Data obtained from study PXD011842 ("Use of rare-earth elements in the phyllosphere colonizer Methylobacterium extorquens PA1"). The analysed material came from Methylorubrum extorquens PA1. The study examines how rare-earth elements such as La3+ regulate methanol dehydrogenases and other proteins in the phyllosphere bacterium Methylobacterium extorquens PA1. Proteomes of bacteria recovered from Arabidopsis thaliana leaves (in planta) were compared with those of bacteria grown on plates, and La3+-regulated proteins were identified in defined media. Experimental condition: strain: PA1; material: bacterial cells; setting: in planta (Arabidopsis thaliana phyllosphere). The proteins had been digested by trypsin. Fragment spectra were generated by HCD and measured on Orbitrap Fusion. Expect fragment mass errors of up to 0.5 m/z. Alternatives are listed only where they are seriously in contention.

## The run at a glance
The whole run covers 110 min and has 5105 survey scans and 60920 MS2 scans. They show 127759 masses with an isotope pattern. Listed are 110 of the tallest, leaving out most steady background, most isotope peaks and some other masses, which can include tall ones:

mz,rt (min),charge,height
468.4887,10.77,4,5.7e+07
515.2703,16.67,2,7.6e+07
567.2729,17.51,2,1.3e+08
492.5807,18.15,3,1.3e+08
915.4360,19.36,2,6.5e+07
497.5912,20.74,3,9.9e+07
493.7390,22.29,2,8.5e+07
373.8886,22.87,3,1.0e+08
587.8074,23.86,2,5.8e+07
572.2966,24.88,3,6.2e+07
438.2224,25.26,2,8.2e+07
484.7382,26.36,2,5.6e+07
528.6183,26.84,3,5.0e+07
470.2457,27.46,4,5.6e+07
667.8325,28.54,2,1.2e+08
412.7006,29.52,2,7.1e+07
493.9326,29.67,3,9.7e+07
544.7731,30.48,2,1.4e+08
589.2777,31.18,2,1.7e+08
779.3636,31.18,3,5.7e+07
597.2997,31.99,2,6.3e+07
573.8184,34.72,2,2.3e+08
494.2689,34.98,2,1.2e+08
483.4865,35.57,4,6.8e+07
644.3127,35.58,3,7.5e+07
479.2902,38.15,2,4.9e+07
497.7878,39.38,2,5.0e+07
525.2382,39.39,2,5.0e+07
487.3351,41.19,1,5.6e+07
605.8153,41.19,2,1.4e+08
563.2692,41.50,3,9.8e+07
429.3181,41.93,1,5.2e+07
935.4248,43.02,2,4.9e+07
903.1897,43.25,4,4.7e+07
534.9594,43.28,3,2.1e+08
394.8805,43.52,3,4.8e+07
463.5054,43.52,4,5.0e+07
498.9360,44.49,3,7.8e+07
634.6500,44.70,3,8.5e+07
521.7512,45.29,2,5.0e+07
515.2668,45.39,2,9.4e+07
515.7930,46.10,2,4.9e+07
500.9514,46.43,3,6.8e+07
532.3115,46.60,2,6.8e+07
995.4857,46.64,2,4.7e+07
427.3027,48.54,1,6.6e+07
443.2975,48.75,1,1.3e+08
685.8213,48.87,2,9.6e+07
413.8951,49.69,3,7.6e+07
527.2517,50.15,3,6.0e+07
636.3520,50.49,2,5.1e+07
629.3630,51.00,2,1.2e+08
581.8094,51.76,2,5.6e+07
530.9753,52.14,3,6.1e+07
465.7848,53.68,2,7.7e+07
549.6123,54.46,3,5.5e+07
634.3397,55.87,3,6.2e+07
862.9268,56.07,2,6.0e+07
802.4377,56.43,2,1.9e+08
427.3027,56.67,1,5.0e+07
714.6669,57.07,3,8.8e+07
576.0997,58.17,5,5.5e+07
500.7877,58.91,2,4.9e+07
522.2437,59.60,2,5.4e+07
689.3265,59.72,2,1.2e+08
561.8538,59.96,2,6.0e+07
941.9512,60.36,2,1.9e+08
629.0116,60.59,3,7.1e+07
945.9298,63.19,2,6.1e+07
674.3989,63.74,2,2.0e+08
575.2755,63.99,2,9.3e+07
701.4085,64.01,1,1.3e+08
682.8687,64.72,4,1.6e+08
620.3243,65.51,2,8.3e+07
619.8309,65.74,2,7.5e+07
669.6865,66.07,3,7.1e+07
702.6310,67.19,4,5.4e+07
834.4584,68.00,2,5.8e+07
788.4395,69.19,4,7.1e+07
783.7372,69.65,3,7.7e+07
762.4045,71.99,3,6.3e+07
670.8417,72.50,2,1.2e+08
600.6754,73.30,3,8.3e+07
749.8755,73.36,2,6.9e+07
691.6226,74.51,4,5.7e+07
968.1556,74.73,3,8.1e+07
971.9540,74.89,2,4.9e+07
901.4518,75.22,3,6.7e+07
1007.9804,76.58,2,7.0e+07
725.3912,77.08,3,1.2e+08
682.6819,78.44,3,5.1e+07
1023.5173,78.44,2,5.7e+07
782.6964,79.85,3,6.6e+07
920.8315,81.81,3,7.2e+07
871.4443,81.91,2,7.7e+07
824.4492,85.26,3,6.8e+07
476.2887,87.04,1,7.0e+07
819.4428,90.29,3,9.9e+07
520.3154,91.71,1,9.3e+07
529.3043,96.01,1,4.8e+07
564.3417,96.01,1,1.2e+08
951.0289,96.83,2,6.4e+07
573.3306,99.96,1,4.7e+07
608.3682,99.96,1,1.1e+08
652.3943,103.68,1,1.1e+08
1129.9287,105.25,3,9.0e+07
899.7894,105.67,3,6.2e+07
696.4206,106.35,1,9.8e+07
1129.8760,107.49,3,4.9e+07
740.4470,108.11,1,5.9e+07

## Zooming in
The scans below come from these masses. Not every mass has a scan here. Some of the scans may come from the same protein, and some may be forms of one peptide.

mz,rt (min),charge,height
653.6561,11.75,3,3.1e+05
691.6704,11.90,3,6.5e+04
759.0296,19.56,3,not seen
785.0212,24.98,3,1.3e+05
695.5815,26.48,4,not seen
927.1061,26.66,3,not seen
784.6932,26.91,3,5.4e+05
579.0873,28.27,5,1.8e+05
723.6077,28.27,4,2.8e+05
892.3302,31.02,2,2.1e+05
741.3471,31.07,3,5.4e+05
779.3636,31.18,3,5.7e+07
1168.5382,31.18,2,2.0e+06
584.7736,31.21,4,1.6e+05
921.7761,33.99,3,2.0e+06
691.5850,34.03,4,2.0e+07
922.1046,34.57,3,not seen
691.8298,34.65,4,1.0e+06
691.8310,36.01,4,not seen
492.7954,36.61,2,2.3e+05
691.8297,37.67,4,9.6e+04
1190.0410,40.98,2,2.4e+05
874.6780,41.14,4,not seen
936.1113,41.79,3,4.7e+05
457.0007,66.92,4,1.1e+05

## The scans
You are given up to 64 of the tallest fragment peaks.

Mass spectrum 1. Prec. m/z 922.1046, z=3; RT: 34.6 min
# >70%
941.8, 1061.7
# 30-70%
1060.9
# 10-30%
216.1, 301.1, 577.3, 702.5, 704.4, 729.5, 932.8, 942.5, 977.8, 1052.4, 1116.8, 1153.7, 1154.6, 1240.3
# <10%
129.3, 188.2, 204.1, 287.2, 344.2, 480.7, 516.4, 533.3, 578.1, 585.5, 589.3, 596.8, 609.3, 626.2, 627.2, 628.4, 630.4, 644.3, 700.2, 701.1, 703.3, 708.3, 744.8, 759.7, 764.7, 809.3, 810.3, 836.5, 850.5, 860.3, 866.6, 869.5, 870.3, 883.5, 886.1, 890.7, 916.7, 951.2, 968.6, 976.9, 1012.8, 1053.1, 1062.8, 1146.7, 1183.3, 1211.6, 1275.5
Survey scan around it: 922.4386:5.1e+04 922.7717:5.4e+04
Matched peaks: [(702.5, "y6"), (1153.7, "y11"), (764.7, "y15++"), (941.8, "y19++"), (1012.8, "y21++"), (1060.9, "y22++"), (1275.5, "y27++"), (216.1, "b2"), (287.2, "b3"), (344.2, "b4"), (516.4, "b6"), (644.3, "b7"), (883.5, "b10"), (129.3, "y1-H2O"), (932.8, "y19-H2O++"), (1052.4, "y22-H2O++"), (188.2, "a2"), (1154.6, "y11 M+1")]
Matches:
1. NTAGGDQPAAPGTVGAMN[+0.9840]AAGHDQKLGEK (75%)
2. NTAGGDQPAAPGTVGAMNAAGHDQ[+0.9840]KLGEK (5%)
The doubt is over which residue is modified.

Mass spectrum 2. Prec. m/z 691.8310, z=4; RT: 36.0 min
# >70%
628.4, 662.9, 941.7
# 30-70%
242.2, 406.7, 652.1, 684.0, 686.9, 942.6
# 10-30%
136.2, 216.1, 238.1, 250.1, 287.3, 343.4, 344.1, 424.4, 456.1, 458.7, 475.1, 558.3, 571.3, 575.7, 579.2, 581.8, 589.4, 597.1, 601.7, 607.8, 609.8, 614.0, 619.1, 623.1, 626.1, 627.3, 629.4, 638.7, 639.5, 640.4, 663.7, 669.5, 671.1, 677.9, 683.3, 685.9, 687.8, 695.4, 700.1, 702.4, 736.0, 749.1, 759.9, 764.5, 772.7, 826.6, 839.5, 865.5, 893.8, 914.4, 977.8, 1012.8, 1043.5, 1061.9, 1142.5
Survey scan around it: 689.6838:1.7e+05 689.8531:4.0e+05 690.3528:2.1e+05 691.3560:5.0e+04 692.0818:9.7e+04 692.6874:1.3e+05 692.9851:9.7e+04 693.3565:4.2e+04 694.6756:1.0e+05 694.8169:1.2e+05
Matched peaks: [(702.4, "y6"), (736.0, "y14++"), (764.5, "y15++"), (941.7, "y19++"), (628.4, "y19+++"), (652.1, "y20+++"), (1012.8, "y21++"), (216.1, "b2"), (287.3, "b3"), (344.1, "b4"), (406.7, "b9++"), (683.3, "b16++"), (749.1, "b17++"), (627.3, "b7-NH3")]
Matches:
1. NTAGGDQPAAPGTVGAMN[+0.9840]AAGHDQKLGEK (50%)
2. NTAGGDQPAAPGTVGAMNAAGHDQ[+0.9840]KLGEK (10%)
The doubt is over which residue is modified.

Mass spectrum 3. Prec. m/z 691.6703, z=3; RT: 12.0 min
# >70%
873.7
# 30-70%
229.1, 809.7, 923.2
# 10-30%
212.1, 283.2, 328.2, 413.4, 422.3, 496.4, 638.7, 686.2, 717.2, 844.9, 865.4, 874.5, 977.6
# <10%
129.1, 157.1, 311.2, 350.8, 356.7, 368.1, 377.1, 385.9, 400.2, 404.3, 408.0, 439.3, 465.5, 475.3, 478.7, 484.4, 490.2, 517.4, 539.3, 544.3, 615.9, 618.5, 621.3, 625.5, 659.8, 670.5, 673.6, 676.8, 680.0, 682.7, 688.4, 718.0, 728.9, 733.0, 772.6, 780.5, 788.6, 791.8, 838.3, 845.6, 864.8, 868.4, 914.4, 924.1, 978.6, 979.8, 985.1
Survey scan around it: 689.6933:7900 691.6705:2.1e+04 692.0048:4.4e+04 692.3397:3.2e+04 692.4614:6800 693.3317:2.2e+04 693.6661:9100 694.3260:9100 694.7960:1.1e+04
Matched peaks: [(621.3, "y6"), (977.6, "y10"), (638.7, "y13++"), (688.4, "y14++"), (717.2, "y15++"), (809.7, "y17++"), (844.9, "y18++"), (873.7, "y19++"), (923.2, "y20++"), (615.9, "y20+++"), (229.1, "b2"), (328.2, "b3"), (129.1, "y1-H2O"), (475.3, "y5-H2O"), (544.3, "y11-H2O++"), (212.1, "b2-NH3"), (439.3, "b5-NH3"), (311.2, "b3-NH3 or y6++"), (780.5, "b9-NH3 or y16++"), (978.6, "y10 M+1")]
Matches:
1. NNVGAGQGVGNKPGSDQTSSAK (99%)

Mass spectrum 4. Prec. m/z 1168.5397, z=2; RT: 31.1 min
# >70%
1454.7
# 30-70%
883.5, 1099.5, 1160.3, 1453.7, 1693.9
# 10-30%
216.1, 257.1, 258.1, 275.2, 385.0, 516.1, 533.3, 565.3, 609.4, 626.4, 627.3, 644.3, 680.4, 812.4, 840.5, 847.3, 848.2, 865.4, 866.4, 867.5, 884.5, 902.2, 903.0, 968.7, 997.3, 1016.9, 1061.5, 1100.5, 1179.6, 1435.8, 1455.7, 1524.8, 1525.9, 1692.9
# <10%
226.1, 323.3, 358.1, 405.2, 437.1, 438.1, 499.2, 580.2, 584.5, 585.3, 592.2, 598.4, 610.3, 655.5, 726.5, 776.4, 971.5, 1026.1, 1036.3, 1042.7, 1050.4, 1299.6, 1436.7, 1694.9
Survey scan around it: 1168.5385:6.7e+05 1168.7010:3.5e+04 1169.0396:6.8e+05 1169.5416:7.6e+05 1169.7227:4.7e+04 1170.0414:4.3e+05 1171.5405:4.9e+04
Matched peaks: [(275.2, "y2"), (726.5, "y7"), (840.5, "y8"), (971.5, "y9"), (1099.5, "y11"), (1299.6, "y13"), (1453.7, "y15"), (1524.8, "y16"), (1692.9, "y18"), (968.7, "y20++"), (216.1, "b2"), (516.1, "b6"), (644.3, "b7"), (812.4, "b9"), (883.5, "b10"), (257.1, "y2-H2O"), (258.1, "y2-NH3"), (499.2, "b6-NH3"), (627.3, "b7-NH3"), (865.4, "b10-H2O"), (866.4, "b10-NH3"), (867.5, "b10-NH3 M+1"), (884.5, "b10 M+1"), (1100.5, "y11 M+1")]
Matches:
1. NTAGGDQPAAPGTVGAMNAAGHDQK (99%)

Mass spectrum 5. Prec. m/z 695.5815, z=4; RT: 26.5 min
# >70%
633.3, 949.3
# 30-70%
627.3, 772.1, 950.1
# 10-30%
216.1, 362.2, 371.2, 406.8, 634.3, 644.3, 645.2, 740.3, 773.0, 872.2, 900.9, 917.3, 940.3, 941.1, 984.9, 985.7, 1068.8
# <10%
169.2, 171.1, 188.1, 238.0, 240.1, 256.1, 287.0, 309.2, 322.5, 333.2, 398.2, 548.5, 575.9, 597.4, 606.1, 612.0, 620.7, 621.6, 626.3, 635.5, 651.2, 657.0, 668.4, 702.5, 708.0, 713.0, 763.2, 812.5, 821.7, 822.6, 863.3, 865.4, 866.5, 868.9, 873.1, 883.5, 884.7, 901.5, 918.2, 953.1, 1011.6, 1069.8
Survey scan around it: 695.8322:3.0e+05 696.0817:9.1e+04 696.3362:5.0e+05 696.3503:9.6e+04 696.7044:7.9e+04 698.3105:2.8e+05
Against scan 4, the neutral mass is about 443.23 Da heavier. The peaks in common include that scan's b2, b7 and b10.
Matched peaks: [(333.2, "y3"), (702.5, "y6"), (1011.6, "y9"), (708.0, "y13++"), (772.1, "y15++"), (821.7, "y16++"), (872.2, "y17++"), (900.9, "y18++"), (949.3, "y19++"), (633.3, "y19+++"), (984.9, "y20++"), (1068.8, "y22++"), (713.0, "y22+++"), (216.1, "b2"), (287.0, "b3"), (644.3, "b7"), (371.2, "b8++"), (406.8, "b9++"), (883.5, "b10"), (626.3, "b7-H2O"), (865.4, "b10-H2O"), (866.5, "b10-NH3"), (188.1, "a2"), (627.3, "b7-NH3 or y19-H2O+++"), (645.2, "b7 M+1")]
Matches:
1. NTAGGDQPAAPGTVGAM[+15.9949]NAAGHDQKLGEK (99%)

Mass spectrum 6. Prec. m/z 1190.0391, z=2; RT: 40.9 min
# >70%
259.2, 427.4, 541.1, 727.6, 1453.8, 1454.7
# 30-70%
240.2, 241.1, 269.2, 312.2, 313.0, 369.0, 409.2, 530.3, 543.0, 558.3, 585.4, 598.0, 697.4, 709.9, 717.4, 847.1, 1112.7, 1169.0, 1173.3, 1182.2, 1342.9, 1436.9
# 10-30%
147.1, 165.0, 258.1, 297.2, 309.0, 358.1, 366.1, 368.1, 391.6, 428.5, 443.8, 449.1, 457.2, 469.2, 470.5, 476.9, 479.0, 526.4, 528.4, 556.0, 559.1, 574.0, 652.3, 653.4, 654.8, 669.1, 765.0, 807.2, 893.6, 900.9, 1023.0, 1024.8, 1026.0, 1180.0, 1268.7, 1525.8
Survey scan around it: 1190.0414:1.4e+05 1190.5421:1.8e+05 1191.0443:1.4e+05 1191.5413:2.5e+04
Matched peaks: [(147.1, "y1"), (1453.8, "y15"), (727.6, "y15++"), (847.1, "y18++"), (259.2, "b2"), (258.1, "y2-NH3"), (312.2, "b3-H2O"), (369.0, "b4-H2O"), (541.1, "b6-H2O"), (669.1, "b7-H2O"), (1454.7, "y15 M+1")]
Matches:
1. [+43.0058]-NTAGGDQPAAPGTVGAMNAAGHDQK (30%)

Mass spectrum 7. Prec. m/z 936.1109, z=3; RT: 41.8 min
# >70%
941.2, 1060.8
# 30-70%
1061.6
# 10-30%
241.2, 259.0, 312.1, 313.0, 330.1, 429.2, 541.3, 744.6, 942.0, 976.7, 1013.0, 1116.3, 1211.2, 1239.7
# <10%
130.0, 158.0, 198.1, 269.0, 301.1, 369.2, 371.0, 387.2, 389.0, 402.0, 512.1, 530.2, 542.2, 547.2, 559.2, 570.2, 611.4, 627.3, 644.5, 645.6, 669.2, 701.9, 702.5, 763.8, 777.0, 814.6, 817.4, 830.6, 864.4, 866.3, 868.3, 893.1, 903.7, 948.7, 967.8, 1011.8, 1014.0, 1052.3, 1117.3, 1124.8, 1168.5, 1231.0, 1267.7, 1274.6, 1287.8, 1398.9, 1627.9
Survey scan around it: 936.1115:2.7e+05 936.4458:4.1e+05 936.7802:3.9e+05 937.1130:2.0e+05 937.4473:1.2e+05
Matched peaks: [(702.5, "y6"), (817.4, "y7"), (1267.7, "y12"), (763.8, "y15++"), (941.2, "y19++"), (976.7, "y20++"), (1060.8, "y22++"), (1124.8, "y23++"), (1274.6, "y27++"), (158.0, "b1"), (259.0, "b2"), (330.1, "b3"), (387.2, "b4"), (559.2, "b6"), (429.2, "y4-NH3"), (241.2, "b2-H2O"), (312.1, "b3-H2O"), (369.2, "b4-H2O")]
Matches:
1. [+43.0058]-NTAGGDQPAAPGTVGAMNAAGHDQKLGEK (90%)

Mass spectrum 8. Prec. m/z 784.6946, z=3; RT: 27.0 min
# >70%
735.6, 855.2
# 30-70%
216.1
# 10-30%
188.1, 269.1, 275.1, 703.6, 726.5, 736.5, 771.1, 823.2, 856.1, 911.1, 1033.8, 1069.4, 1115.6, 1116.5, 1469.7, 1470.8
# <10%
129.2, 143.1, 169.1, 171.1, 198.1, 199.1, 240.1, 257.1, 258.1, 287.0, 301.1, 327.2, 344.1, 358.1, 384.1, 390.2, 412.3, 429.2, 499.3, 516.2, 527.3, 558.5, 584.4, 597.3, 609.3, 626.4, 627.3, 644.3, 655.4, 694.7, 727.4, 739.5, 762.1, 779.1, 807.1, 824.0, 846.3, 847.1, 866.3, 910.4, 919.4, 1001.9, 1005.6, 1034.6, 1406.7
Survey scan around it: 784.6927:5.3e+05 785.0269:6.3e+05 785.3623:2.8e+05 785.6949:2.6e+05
Against scan 4, this peptide measures about 16.00 Da heavier. Shared peaks include scan 4's b2, b6, b7, y2 and y7. Shifted by that mass: scan 4's y11 to 1115.6, y15 to 1469.7.
Matched peaks: [(275.1, "y2"), (390.2, "y3"), (527.3, "y4"), (584.4, "y5"), (655.4, "y6"), (726.5, "y7"), (1115.6, "y11"), (558.5, "y11++"), (1469.7, "y15"), (735.6, "y15++"), (771.1, "y16++"), (855.2, "y18++"), (1033.8, "y22++"), (1069.4, "y23++"), (216.1, "b2"), (287.0, "b3"), (344.1, "b4"), (516.2, "b6"), (644.3, "b7"), (257.1, "y2-H2O"), (258.1, "y2-NH3"), (198.1, "b2-H2O"), (269.1, "b3-H2O"), (327.2, "b4-NH3"), (384.1, "b5-NH3"), (499.3, "b6-NH3"), (626.4, "b7-H2O"), (627.3, "b7-NH3"), (866.3, "b10-NH3"), (188.1, "a2"), (910.4, "y19-H2O++ or y19-NH3++"), (727.4, "y7 M+1"), (1116.5, "y11 M+1")]
Matches:
1. NTAGGDQPAAPGTVGAM[+15.9949]NAAGHDQK (99%)

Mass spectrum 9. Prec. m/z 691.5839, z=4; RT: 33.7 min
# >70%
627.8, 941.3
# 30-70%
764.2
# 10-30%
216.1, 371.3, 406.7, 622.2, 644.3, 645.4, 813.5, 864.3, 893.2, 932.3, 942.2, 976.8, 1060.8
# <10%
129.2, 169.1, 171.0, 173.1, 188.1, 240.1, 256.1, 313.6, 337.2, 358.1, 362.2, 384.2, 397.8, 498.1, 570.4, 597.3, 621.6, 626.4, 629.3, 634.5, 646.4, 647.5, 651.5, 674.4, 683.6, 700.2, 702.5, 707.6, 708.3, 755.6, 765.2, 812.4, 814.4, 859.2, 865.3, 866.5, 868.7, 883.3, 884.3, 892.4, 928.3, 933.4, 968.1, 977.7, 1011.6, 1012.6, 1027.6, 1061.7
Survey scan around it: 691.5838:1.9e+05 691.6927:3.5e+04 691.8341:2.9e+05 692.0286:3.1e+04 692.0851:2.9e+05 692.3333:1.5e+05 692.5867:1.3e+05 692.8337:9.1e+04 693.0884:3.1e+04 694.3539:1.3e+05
Compared with scan 5, the neutral mass is about 15.99 Da lighter. The peaks in common include scan 5's b2, b7, b8++, b9++, b10, y6 and y9. Moved by the same mass, divided by the ion's charge: that scan's y15++ to 764.2, y16++ to 813.5, y17++ to 864.3, y19++ to 941.3, y19+++ to 627.8.
Matched peaks: [(702.5, "y6"), (1011.6, "y9"), (764.2, "y15++"), (813.5, "y16++"), (864.3, "y17++"), (892.4, "y18++"), (941.3, "y19++"), (627.8, "y19+++"), (976.8, "y20++"), (1060.8, "y22++"), (707.6, "y22+++"), (216.1, "b2"), (644.3, "b7"), (371.3, "b8++"), (812.4, "b9"), (406.7, "b9++"), (883.3, "b10"), (683.6, "b16++"), (129.2, "y1-H2O"), (384.2, "b5-NH3"), (498.1, "b6-H2O"), (626.4, "b7-H2O"), (188.1, "a2"), (932.3, "y19-H2O++ or y19-NH3++")]
Matches:
1. NTAGGDQPAAPGTVGAMNAAGHDQKLGEK (90%)

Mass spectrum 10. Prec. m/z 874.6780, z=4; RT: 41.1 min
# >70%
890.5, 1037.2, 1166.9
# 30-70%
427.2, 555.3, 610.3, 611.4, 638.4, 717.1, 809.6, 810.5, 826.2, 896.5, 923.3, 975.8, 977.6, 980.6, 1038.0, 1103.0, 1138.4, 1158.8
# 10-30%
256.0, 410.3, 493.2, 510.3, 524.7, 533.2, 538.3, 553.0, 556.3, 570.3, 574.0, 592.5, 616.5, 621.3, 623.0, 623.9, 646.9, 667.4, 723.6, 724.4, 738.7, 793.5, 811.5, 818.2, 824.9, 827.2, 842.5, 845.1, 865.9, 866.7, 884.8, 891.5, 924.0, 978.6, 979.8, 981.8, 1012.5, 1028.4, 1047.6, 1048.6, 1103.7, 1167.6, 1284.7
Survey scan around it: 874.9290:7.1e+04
Compared with scan 3, this peptide measures about 1422.69 Da heavier. Shared peaks include scan 3's y6, y10, y15++, y17++ and y20++.
Matched peaks: [(493.2, "y5"), (621.3, "y6"), (977.6, "y10"), (717.1, "y15++"), (809.6, "y17++"), (923.3, "y20++"), (1037.2, "y22++"), (1103.0, "y23++"), (1138.4, "y24++"), (1166.9, "y25++"), (896.5, "y29+++"), (427.2, "b5"), (555.3, "b6"), (723.6, "b8"), (810.5, "b9"), (410.3, "b5-NH3"), (538.3, "b6-NH3"), (793.5, "b9-NH3"), (1047.6, "b12-H2O"), (845.1, "y18++ or y27+++"), (556.3, "b6 M+1"), (811.5, "b9 M+1"), (978.6, "y10 M+1")]
Matches:
1. LAGGQQPASPGTVGAMNNVGAGQGVGNKPGSDQTSSAK (99%)

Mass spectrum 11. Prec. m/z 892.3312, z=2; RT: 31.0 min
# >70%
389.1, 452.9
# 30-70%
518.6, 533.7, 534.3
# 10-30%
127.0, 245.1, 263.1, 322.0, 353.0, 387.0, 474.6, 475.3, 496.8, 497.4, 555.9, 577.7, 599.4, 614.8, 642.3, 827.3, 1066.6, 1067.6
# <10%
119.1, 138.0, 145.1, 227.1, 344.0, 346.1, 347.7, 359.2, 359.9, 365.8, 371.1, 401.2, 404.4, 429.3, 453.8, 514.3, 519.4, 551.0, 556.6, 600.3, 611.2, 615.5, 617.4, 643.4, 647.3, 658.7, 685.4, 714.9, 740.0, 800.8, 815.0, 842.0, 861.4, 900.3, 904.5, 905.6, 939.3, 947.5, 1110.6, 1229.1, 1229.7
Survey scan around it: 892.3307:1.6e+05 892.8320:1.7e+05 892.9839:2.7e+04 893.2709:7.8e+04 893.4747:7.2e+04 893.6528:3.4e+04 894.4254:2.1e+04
Matched peaks: -
Matches: no reliable match

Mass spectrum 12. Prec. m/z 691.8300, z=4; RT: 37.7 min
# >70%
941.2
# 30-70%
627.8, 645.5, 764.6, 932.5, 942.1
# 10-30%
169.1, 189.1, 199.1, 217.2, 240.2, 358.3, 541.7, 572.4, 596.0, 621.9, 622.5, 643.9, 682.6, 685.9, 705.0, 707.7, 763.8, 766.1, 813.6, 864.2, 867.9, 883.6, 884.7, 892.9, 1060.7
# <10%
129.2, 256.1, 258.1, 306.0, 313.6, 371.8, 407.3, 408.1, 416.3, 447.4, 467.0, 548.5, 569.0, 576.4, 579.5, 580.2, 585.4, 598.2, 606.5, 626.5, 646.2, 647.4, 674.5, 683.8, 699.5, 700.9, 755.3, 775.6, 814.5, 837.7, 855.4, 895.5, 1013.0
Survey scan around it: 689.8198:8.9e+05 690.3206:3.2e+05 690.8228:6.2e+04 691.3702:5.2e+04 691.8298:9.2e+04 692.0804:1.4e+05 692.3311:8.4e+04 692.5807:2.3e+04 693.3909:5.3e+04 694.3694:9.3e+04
Compared with scan 9, this peptide measures about 0.98 Da heavier. Recurring here: that scan's y17++, y19++, y19+++, y22++ and y22+++.
Matched peaks: [(864.2, "y17++"), (892.9, "y18++"), (941.2, "y19++"), (627.8, "y19+++"), (1060.7, "y22++"), (707.7, "y22+++"), (217.2, "b2"), (645.5, "b7"), (129.2, "y1-H2O"), (813.6, "b9 or y16++")]
Matches:
1. N[+0.9840]TAGGDQPAAPGTVGAMNAAGHDQKLGEK (85%)

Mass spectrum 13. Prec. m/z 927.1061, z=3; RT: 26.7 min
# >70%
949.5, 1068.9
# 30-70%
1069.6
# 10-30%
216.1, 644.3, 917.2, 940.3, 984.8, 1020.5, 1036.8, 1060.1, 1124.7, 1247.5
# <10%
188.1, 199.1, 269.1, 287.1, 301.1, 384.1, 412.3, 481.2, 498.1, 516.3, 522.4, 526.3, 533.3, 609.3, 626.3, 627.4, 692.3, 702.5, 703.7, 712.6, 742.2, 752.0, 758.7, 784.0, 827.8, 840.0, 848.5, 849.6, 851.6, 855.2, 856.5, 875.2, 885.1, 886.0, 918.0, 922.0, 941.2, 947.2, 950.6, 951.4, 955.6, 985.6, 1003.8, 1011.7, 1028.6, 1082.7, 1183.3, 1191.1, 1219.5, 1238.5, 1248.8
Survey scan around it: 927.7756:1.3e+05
Same neutral mass as scan 5, at another charge and at about the same time. Recurring here: scan 5's b2, b3, b7, y6, y9, y20++ and y22++.
Matched peaks: [(702.5, "y6"), (1011.7, "y9"), (1082.7, "y10"), (984.8, "y20++"), (1068.9, "y22++"), (1247.5, "y26++"), (216.1, "b2"), (287.1, "b3"), (516.3, "b6"), (644.3, "b7"), (885.1, "b20++"), (940.3, "y19-H2O++"), (269.1, "b3-H2O"), (626.3, "b7-H2O"), (1020.5, "b12-NH3 or y21++")]
Matches:
1. NTAGGDQPAAPGTVGAM[+15.9949]NAAGHDQKLGEK (90%)

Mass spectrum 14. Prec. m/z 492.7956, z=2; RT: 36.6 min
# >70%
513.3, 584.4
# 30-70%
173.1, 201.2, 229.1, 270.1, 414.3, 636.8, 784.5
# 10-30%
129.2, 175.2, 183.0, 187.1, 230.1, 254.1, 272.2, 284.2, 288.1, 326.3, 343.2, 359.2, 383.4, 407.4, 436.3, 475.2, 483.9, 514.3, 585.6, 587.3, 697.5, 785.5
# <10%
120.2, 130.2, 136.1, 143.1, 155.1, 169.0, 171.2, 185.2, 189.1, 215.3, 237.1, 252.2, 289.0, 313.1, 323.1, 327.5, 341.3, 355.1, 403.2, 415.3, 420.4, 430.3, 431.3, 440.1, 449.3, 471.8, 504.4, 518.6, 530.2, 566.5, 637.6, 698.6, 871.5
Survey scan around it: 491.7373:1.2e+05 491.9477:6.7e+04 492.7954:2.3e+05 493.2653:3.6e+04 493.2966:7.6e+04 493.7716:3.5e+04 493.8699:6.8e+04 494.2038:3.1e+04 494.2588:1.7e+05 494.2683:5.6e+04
Matched peaks: [(175.2, "y1"), (343.2, "y3"), (414.3, "y4"), (513.3, "y5"), (584.4, "y6"), (697.5, "y7"), (784.5, "y8"), (871.5, "y9"), (436.3, "y9++"), (201.2, "b2"), (288.1, "b3"), (229.1, "y2-NH3"), (326.3, "y3-NH3"), (183.0, "b2-H2O"), (270.1, "b3-H2O"), (173.1, "a2"), (483.9, "parent-H2O++"), (415.3, "y4 M+1"), (514.3, "y5 M+1"), (698.6, "y7 M+1"), (785.5, "y8 M+1")]
Matches:
1. LSSLAVAPAR (99%)

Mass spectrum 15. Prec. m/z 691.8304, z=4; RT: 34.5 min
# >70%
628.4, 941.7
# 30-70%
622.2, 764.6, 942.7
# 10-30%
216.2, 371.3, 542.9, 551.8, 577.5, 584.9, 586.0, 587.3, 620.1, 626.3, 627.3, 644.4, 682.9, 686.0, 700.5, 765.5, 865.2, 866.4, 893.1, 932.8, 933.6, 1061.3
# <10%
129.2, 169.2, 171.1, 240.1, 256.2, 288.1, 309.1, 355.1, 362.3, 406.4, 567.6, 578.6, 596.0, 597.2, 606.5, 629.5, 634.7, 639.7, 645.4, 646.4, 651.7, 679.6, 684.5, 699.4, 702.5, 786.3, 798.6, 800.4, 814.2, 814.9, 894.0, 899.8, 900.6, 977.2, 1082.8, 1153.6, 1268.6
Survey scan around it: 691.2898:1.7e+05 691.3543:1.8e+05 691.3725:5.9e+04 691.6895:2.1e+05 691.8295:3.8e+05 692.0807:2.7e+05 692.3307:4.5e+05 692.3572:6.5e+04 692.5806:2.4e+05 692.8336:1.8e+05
Compared with scan 9, the neutral mass is about 0.99 Da heavier. The peaks in common include scan 9's b2, b7, b8++, y6, y15++, y19++, y20++ and y22++.
Matched peaks: [(702.5, "y6"), (1082.8, "y10"), (1153.6, "y11"), (577.5, "y11++"), (1268.6, "y12"), (700.5, "y13++"), (764.6, "y15++"), (814.2, "y16++"), (893.1, "y18++"), (941.7, "y19++"), (628.4, "y19+++"), (977.2, "y20++"), (651.7, "y20+++"), (1061.3, "y22++"), (216.2, "b2"), (644.4, "b7"), (371.3, "b8++"), (129.2, "y1-H2O"), (684.5, "y6-H2O"), (800.4, "y7-NH3"), (622.2, "y19-H2O+++"), (626.3, "b7-H2O"), (645.4, "b7 M+1")]
Matches:
1. NTAGGDQPAAPGTVGAMN[+0.9840]AAGHDQKLGEK (90%)

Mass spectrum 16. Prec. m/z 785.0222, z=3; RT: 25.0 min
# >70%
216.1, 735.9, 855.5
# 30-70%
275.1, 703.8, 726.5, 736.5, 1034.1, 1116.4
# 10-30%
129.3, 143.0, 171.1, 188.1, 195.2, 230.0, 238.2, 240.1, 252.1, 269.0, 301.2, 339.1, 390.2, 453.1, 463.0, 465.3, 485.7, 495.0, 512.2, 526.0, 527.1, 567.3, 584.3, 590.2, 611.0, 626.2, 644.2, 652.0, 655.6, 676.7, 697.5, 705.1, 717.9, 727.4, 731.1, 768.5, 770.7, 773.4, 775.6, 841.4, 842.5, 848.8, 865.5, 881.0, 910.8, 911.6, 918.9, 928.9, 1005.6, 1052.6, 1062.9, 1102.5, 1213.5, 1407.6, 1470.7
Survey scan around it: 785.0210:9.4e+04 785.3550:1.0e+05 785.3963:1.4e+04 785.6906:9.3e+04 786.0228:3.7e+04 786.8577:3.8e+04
Compared with scan 8, the neutral mass is about 0.98 Da heavier. Recurring here: that scan's b7, y2, y3, y5, y7, y15++, y18++ and y22++.
Matched peaks: [(275.1, "y2"), (390.2, "y3"), (584.3, "y5"), (726.5, "y7"), (841.4, "y8"), (495.0, "y9++"), (1116.4, "y11"), (1470.7, "y15"), (735.9, "y15++"), (855.5, "y18++"), (652.0, "y20+++"), (1005.6, "y21++"), (1034.1, "y22++"), (216.1, "b2"), (644.2, "b7"), (567.3, "y5-NH3"), (626.2, "b7-H2O"), (865.5, "b10-H2O"), (188.1, "a2"), (727.4, "y7 M+1")]
Matches:
1. NTAGGDQPAAPGTVGAM[+15.9949]N[+0.9840]AAGHDQK (95%)

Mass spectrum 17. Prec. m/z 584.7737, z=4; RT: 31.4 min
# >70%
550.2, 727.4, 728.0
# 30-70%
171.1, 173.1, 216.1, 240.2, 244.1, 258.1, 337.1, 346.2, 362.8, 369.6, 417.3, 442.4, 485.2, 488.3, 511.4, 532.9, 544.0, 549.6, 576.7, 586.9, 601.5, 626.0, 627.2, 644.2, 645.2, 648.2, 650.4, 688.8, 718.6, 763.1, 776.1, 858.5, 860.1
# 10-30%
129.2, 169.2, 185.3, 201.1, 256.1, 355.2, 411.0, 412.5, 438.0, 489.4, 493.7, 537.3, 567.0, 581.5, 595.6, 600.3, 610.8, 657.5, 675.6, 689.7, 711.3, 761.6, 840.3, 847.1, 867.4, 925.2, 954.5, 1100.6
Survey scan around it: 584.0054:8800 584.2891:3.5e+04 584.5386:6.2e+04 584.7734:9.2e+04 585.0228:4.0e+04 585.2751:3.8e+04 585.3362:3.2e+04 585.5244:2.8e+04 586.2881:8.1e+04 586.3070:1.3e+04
Same neutral mass as scan 4, at another charge and at about the same time. Recurring here: that scan's b2, b7 and y8.
Matched peaks: [(840.3, "y8"), (650.4, "y13++"), (727.4, "y15++"), (763.1, "y16++"), (532.9, "y17+++"), (847.1, "y18++"), (216.1, "b2"), (201.1, "b5++"), (644.2, "b7"), (648.2, "b15++"), (954.5, "y9-NH3")]
Matches:
1. NTAGGDQPAAPGTVGAMNAAGHDQK (90%)

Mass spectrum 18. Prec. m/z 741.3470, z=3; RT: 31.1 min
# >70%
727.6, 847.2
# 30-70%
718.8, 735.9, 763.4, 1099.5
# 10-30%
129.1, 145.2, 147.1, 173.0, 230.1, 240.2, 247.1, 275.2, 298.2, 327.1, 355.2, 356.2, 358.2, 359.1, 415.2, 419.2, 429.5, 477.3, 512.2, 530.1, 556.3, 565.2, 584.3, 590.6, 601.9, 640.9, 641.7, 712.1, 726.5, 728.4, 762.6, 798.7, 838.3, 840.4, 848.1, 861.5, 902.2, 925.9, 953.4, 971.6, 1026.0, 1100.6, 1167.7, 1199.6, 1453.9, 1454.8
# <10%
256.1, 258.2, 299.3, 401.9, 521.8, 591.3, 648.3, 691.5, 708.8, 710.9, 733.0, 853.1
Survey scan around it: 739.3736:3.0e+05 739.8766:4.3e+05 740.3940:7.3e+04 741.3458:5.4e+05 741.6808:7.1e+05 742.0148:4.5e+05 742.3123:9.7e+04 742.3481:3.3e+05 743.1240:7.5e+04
Compared with scan 4, this peptide measures about 114.05 Da lighter. The peaks in common include scan 4's y2, y7, y8, y9 and y11. Moved by the same mass: that scan's b7 to 530.1 (b6 here).
Matched peaks: [(147.1, "y1"), (275.2, "y2"), (584.3, "y5"), (726.5, "y7"), (840.4, "y8"), (971.6, "y9"), (521.8, "y10++"), (1099.5, "y11"), (727.6, "y15++"), (798.7, "y17++"), (847.2, "y18++"), (565.2, "y18+++"), (173.0, "b2"), (230.1, "b3"), (530.1, "b6"), (129.1, "y1-H2O"), (258.2, "y2-NH3"), (953.4, "y9-H2O"), (512.2, "b6-H2O"), (145.2, "a2"), (718.8, "y15-H2O++ or y15-NH3++"), (1100.6, "y11 M+1")]
Matches:
1. TAGGDQPAAPGTVGAMNAAGHDQK (99%)

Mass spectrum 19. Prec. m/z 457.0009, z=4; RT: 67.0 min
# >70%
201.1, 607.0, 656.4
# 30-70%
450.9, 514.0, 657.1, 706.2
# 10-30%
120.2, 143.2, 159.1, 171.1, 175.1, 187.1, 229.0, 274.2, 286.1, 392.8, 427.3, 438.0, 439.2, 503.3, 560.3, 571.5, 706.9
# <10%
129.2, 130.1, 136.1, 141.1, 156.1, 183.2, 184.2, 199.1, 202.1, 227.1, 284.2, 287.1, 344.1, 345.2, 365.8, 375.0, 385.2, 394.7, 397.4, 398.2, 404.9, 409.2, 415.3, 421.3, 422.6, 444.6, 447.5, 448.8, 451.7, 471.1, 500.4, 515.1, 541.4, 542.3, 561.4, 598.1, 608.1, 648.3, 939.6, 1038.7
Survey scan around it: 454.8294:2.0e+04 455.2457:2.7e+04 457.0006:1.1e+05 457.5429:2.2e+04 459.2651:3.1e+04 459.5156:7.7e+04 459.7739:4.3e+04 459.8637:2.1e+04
Matched peaks: [(175.1, "y1"), (274.2, "y2"), (656.4, "y5"), (392.8, "y6++"), (514.0, "y8++"), (571.5, "y9++"), (607.0, "y10++"), (438.0, "y11+++"), (706.2, "y12++"), (229.0, "b2"), (344.1, "b3"), (385.2, "y3-H2O"), (201.1, "a2")]
Matches:
1. DLDAVVADLEKRPEVR (99%)

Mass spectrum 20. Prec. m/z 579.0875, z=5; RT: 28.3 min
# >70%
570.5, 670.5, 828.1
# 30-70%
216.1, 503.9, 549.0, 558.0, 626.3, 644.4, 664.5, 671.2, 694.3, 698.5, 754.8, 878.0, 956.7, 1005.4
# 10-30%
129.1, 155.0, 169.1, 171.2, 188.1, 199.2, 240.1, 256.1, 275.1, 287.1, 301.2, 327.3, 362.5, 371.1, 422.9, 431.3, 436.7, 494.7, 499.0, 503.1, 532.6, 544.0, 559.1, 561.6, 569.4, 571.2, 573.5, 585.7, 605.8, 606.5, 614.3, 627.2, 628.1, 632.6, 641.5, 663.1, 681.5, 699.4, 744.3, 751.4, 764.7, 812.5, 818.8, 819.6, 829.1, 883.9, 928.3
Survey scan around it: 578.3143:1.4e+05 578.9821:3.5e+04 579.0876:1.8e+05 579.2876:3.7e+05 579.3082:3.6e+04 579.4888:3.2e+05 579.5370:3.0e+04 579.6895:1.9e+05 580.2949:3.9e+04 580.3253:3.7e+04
Compared with scan 9, the neutral mass is about 128.09 Da heavier. Recurring here: that scan's b2 and b7. Shifted by that mass, divided by the ion's charge: scan 9's y15++ to 828.1 (y16++ here), y17++ to 928.3 (y18++ here), y18++ to 956.7 (y19++ here), y19++ to 1005.4 (y20++ here), y19+++ to 670.5 (y20+++ here).
Matched peaks: [(275.1, "y2"), (570.5, "y10++"), (605.8, "y11++"), (641.5, "y12++"), (698.5, "y13++"), (828.1, "y16++"), (928.3, "y18++"), (956.7, "y19++"), (1005.4, "y20++"), (670.5, "y20+++"), (694.3, "y21+++"), (216.1, "b2"), (287.1, "b3"), (644.4, "b7"), (129.1, "y1-H2O"), (626.3, "b7-H2O"), (188.1, "a2"), (812.5, "b9 or y7-H2O")]
Matches:
1. NTAGGDQPAAPGTVGAMNAAGHDQKLGEKK (90%)

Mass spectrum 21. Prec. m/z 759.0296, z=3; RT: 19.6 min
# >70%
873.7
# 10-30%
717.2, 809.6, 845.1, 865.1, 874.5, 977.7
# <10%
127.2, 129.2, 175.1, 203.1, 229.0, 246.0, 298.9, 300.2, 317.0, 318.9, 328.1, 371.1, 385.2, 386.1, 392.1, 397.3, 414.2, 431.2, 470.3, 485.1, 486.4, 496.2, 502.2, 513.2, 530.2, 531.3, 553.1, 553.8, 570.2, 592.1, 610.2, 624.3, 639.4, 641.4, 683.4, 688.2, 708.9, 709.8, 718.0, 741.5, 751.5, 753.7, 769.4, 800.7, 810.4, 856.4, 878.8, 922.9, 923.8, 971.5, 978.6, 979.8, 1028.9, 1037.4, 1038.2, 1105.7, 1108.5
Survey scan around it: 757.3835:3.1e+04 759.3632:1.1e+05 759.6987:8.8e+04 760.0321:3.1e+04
Against scan 3, the neutral mass is about 202.08 Da heavier. Recurring here: scan 3's y15++, y17++, y18++, y19++ and y20++. Shifted by that mass: scan 3's b2 to 431.2 (b4 here), b3 to 530.2 (b5 here).
Matched peaks: [(392.1, "y4"), (1105.7, "y11"), (717.2, "y15++"), (809.6, "y17++"), (845.1, "y18++"), (873.7, "y19++"), (922.9, "y20++"), (1037.4, "y22++"), (203.1, "b2"), (317.0, "b3"), (431.2, "b4"), (530.2, "b5"), (414.2, "b4-NH3"), (513.2, "b5-NH3"), (570.2, "b6-NH3"), (175.1, "a2"), (977.7, "y10 or b21-NH3++"), (531.3, "b5 M+1")]
Matches:
1. AMNNVGAGQGVGNKPGSDQTSSAK (99%)

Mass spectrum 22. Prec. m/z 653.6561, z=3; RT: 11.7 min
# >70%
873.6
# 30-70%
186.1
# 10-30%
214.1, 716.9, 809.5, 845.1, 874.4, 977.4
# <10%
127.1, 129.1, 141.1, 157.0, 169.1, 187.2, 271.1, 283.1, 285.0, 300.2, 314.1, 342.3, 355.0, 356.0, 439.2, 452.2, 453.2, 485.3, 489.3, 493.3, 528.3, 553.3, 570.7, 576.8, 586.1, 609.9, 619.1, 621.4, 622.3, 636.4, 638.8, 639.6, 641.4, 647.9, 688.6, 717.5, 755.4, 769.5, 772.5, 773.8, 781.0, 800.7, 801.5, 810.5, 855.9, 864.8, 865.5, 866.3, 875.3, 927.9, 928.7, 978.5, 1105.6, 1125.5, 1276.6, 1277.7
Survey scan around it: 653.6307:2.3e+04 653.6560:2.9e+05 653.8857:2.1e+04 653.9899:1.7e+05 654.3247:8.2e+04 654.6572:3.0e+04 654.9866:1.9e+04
Relative to scan 3, this peptide measures about 114.04 Da lighter. Recurring here: that scan's y6, y10, y13++, y14++, y15++, y17++, y18++ and y19++. Shifted by that mass: scan 3's b3 to 214.1 (b2 here).
Matched peaks: [(493.3, "y5"), (621.4, "y6"), (977.4, "y10"), (1105.6, "y11"), (553.3, "y11++"), (1276.6, "y13"), (638.8, "y13++"), (688.6, "y14++"), (716.9, "y15++"), (809.5, "y17++"), (845.1, "y18++"), (873.6, "y19++"), (214.1, "b2"), (271.1, "b3"), (342.3, "b4"), (129.1, "y1-H2O"), (186.1, "a2"), (647.9, "parent-H2O+++"), (978.5, "y10 M+1"), (1277.7, "y13 M+1")]
Matches:
1. NVGAGQGVGNKPGSDQTSSAK (99%)

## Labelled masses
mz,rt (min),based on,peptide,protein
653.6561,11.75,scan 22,NVGAGQGVGNKPGSDQTSSAK,Exopolysaccharide production protein YjbE (A0A1S1P7Y3)
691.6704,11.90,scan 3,NNVGAGQGVGNKPGSDQTSSAK,Exopolysaccharide production protein YjbE (A0A1S1P7Y3)
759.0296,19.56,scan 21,AMNNVGAGQGVGNKPGSDQTSSAK,Exopolysaccharide production protein YjbE (A0A1S1P7Y3)
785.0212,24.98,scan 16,NTAGGDQPAAPGTVGAM[+15.9949]N[+0.9840]AAGHDQK,Exopolysaccharide production protein YjbE (A0A1S1P7Y3)
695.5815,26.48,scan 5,NTAGGDQPAAPGTVGAM[+15.9949]NAAGHDQKLGEK,Exopolysaccharide production protein YjbE (A0A1S1P7Y3)
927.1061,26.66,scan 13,NTAGGDQPAAPGTVGAM[+15.9949]NAAGHDQKLGEK,Exopolysaccharide production protein YjbE (A0A1S1P7Y3)
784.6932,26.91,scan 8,NTAGGDQPAAPGTVGAM[+15.9949]NAAGHDQK,Exopolysaccharide production protein YjbE (A0A1S1P7Y3)
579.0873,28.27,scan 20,NTAGGDQPAAPGTVGAMNAAGHDQKLGEKK,Exopolysaccharide production protein YjbE (A0A1S1P7Y3)
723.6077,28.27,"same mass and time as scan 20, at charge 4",NTAGGDQPAAPGTVGAMNAAGHDQKLGEKK,Exopolysaccharide production protein YjbE (A0A1S1P7Y3)
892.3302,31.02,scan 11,unknown,-
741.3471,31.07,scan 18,TAGGDQPAAPGTVGAMNAAGHDQK,Exopolysaccharide production protein YjbE (A0A1S1P7Y3)
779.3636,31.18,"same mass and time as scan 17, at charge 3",NTAGGDQPAAPGTVGAMNAAGHDQK,Exopolysaccharide production protein YjbE (A0A1S1P7Y3)
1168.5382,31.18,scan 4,NTAGGDQPAAPGTVGAMNAAGHDQK,Exopolysaccharide production protein YjbE (A0A1S1P7Y3)
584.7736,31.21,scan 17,NTAGGDQPAAPGTVGAMNAAGHDQK,Exopolysaccharide production protein YjbE (A0A1S1P7Y3)
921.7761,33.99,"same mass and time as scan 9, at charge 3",NTAGGDQPAAPGTVGAMNAAGHDQKLGEK,Exopolysaccharide production protein YjbE (A0A1S1P7Y3)
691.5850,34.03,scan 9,NTAGGDQPAAPGTVGAMNAAGHDQKLGEK,Exopolysaccharide production protein YjbE (A0A1S1P7Y3)
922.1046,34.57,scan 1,NTAGGDQPAAPGTVGAMN[+0.9840]AAGHDQKLGEK (uncertain),"Exopolysaccharide production protein YjbE (A0A1S1P7Y3), if the peptide is right"
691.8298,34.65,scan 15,NTAGGDQPAAPGTVGAMN[+0.9840]AAGHDQKLGEK,Exopolysaccharide production protein YjbE (A0A1S1P7Y3)
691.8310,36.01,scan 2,NTAGGDQPAAPGTVGAMN[+0.9840]AAGHDQKLGEK (only a guess),"Exopolysaccharide production protein YjbE (A0A1S1P7Y3), if the peptide is right"
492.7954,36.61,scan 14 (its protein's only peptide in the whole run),LSSLAVAPAR,GNAT family N-acetyltransferase (A0AAX3WPJ0) (rests on one peptide)
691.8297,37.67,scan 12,N[+0.9840]TAGGDQPAAPGTVGAMNAAGHDQKLGEK,Exopolysaccharide production protein YjbE (A0A1S1P7Y3)
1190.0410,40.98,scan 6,[+43.0058]-NTAGGDQPAAPGTVGAMNAAGHDQK (only a guess),"Exopolysaccharide production protein YjbE (A0A1S1P7Y3), if the peptide is right"
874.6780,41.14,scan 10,LAGGQQPASPGTVGAMNNVGAGQGVGNKPGSDQTSSAK,Exopolysaccharide production protein YjbE (A0A1S1P7Y3)
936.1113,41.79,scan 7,[+43.0058]-NTAGGDQPAAPGTVGAMNAAGHDQKLGEK,Exopolysaccharide production protein YjbE (A0A1S1P7Y3)
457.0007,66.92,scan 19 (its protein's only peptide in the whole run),DLDAVVADLEKRPEVR,Protein MgtC (A0A2N9AX86) (rests on one peptide)

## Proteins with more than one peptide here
- Scans 3, 4, 5, 7, 8, 9, 10, 12, 13, 15, 16, 17, 18, 20, 21 and 22: 8 peptides of Exopolysaccharide production protein YjbE (BK022_15175, A0A1S1P7Y3, Methylorubrum extorquens). These scans cover residues 56-123 of its 128 residues. Scans 1, 2 and 6 may belong here too.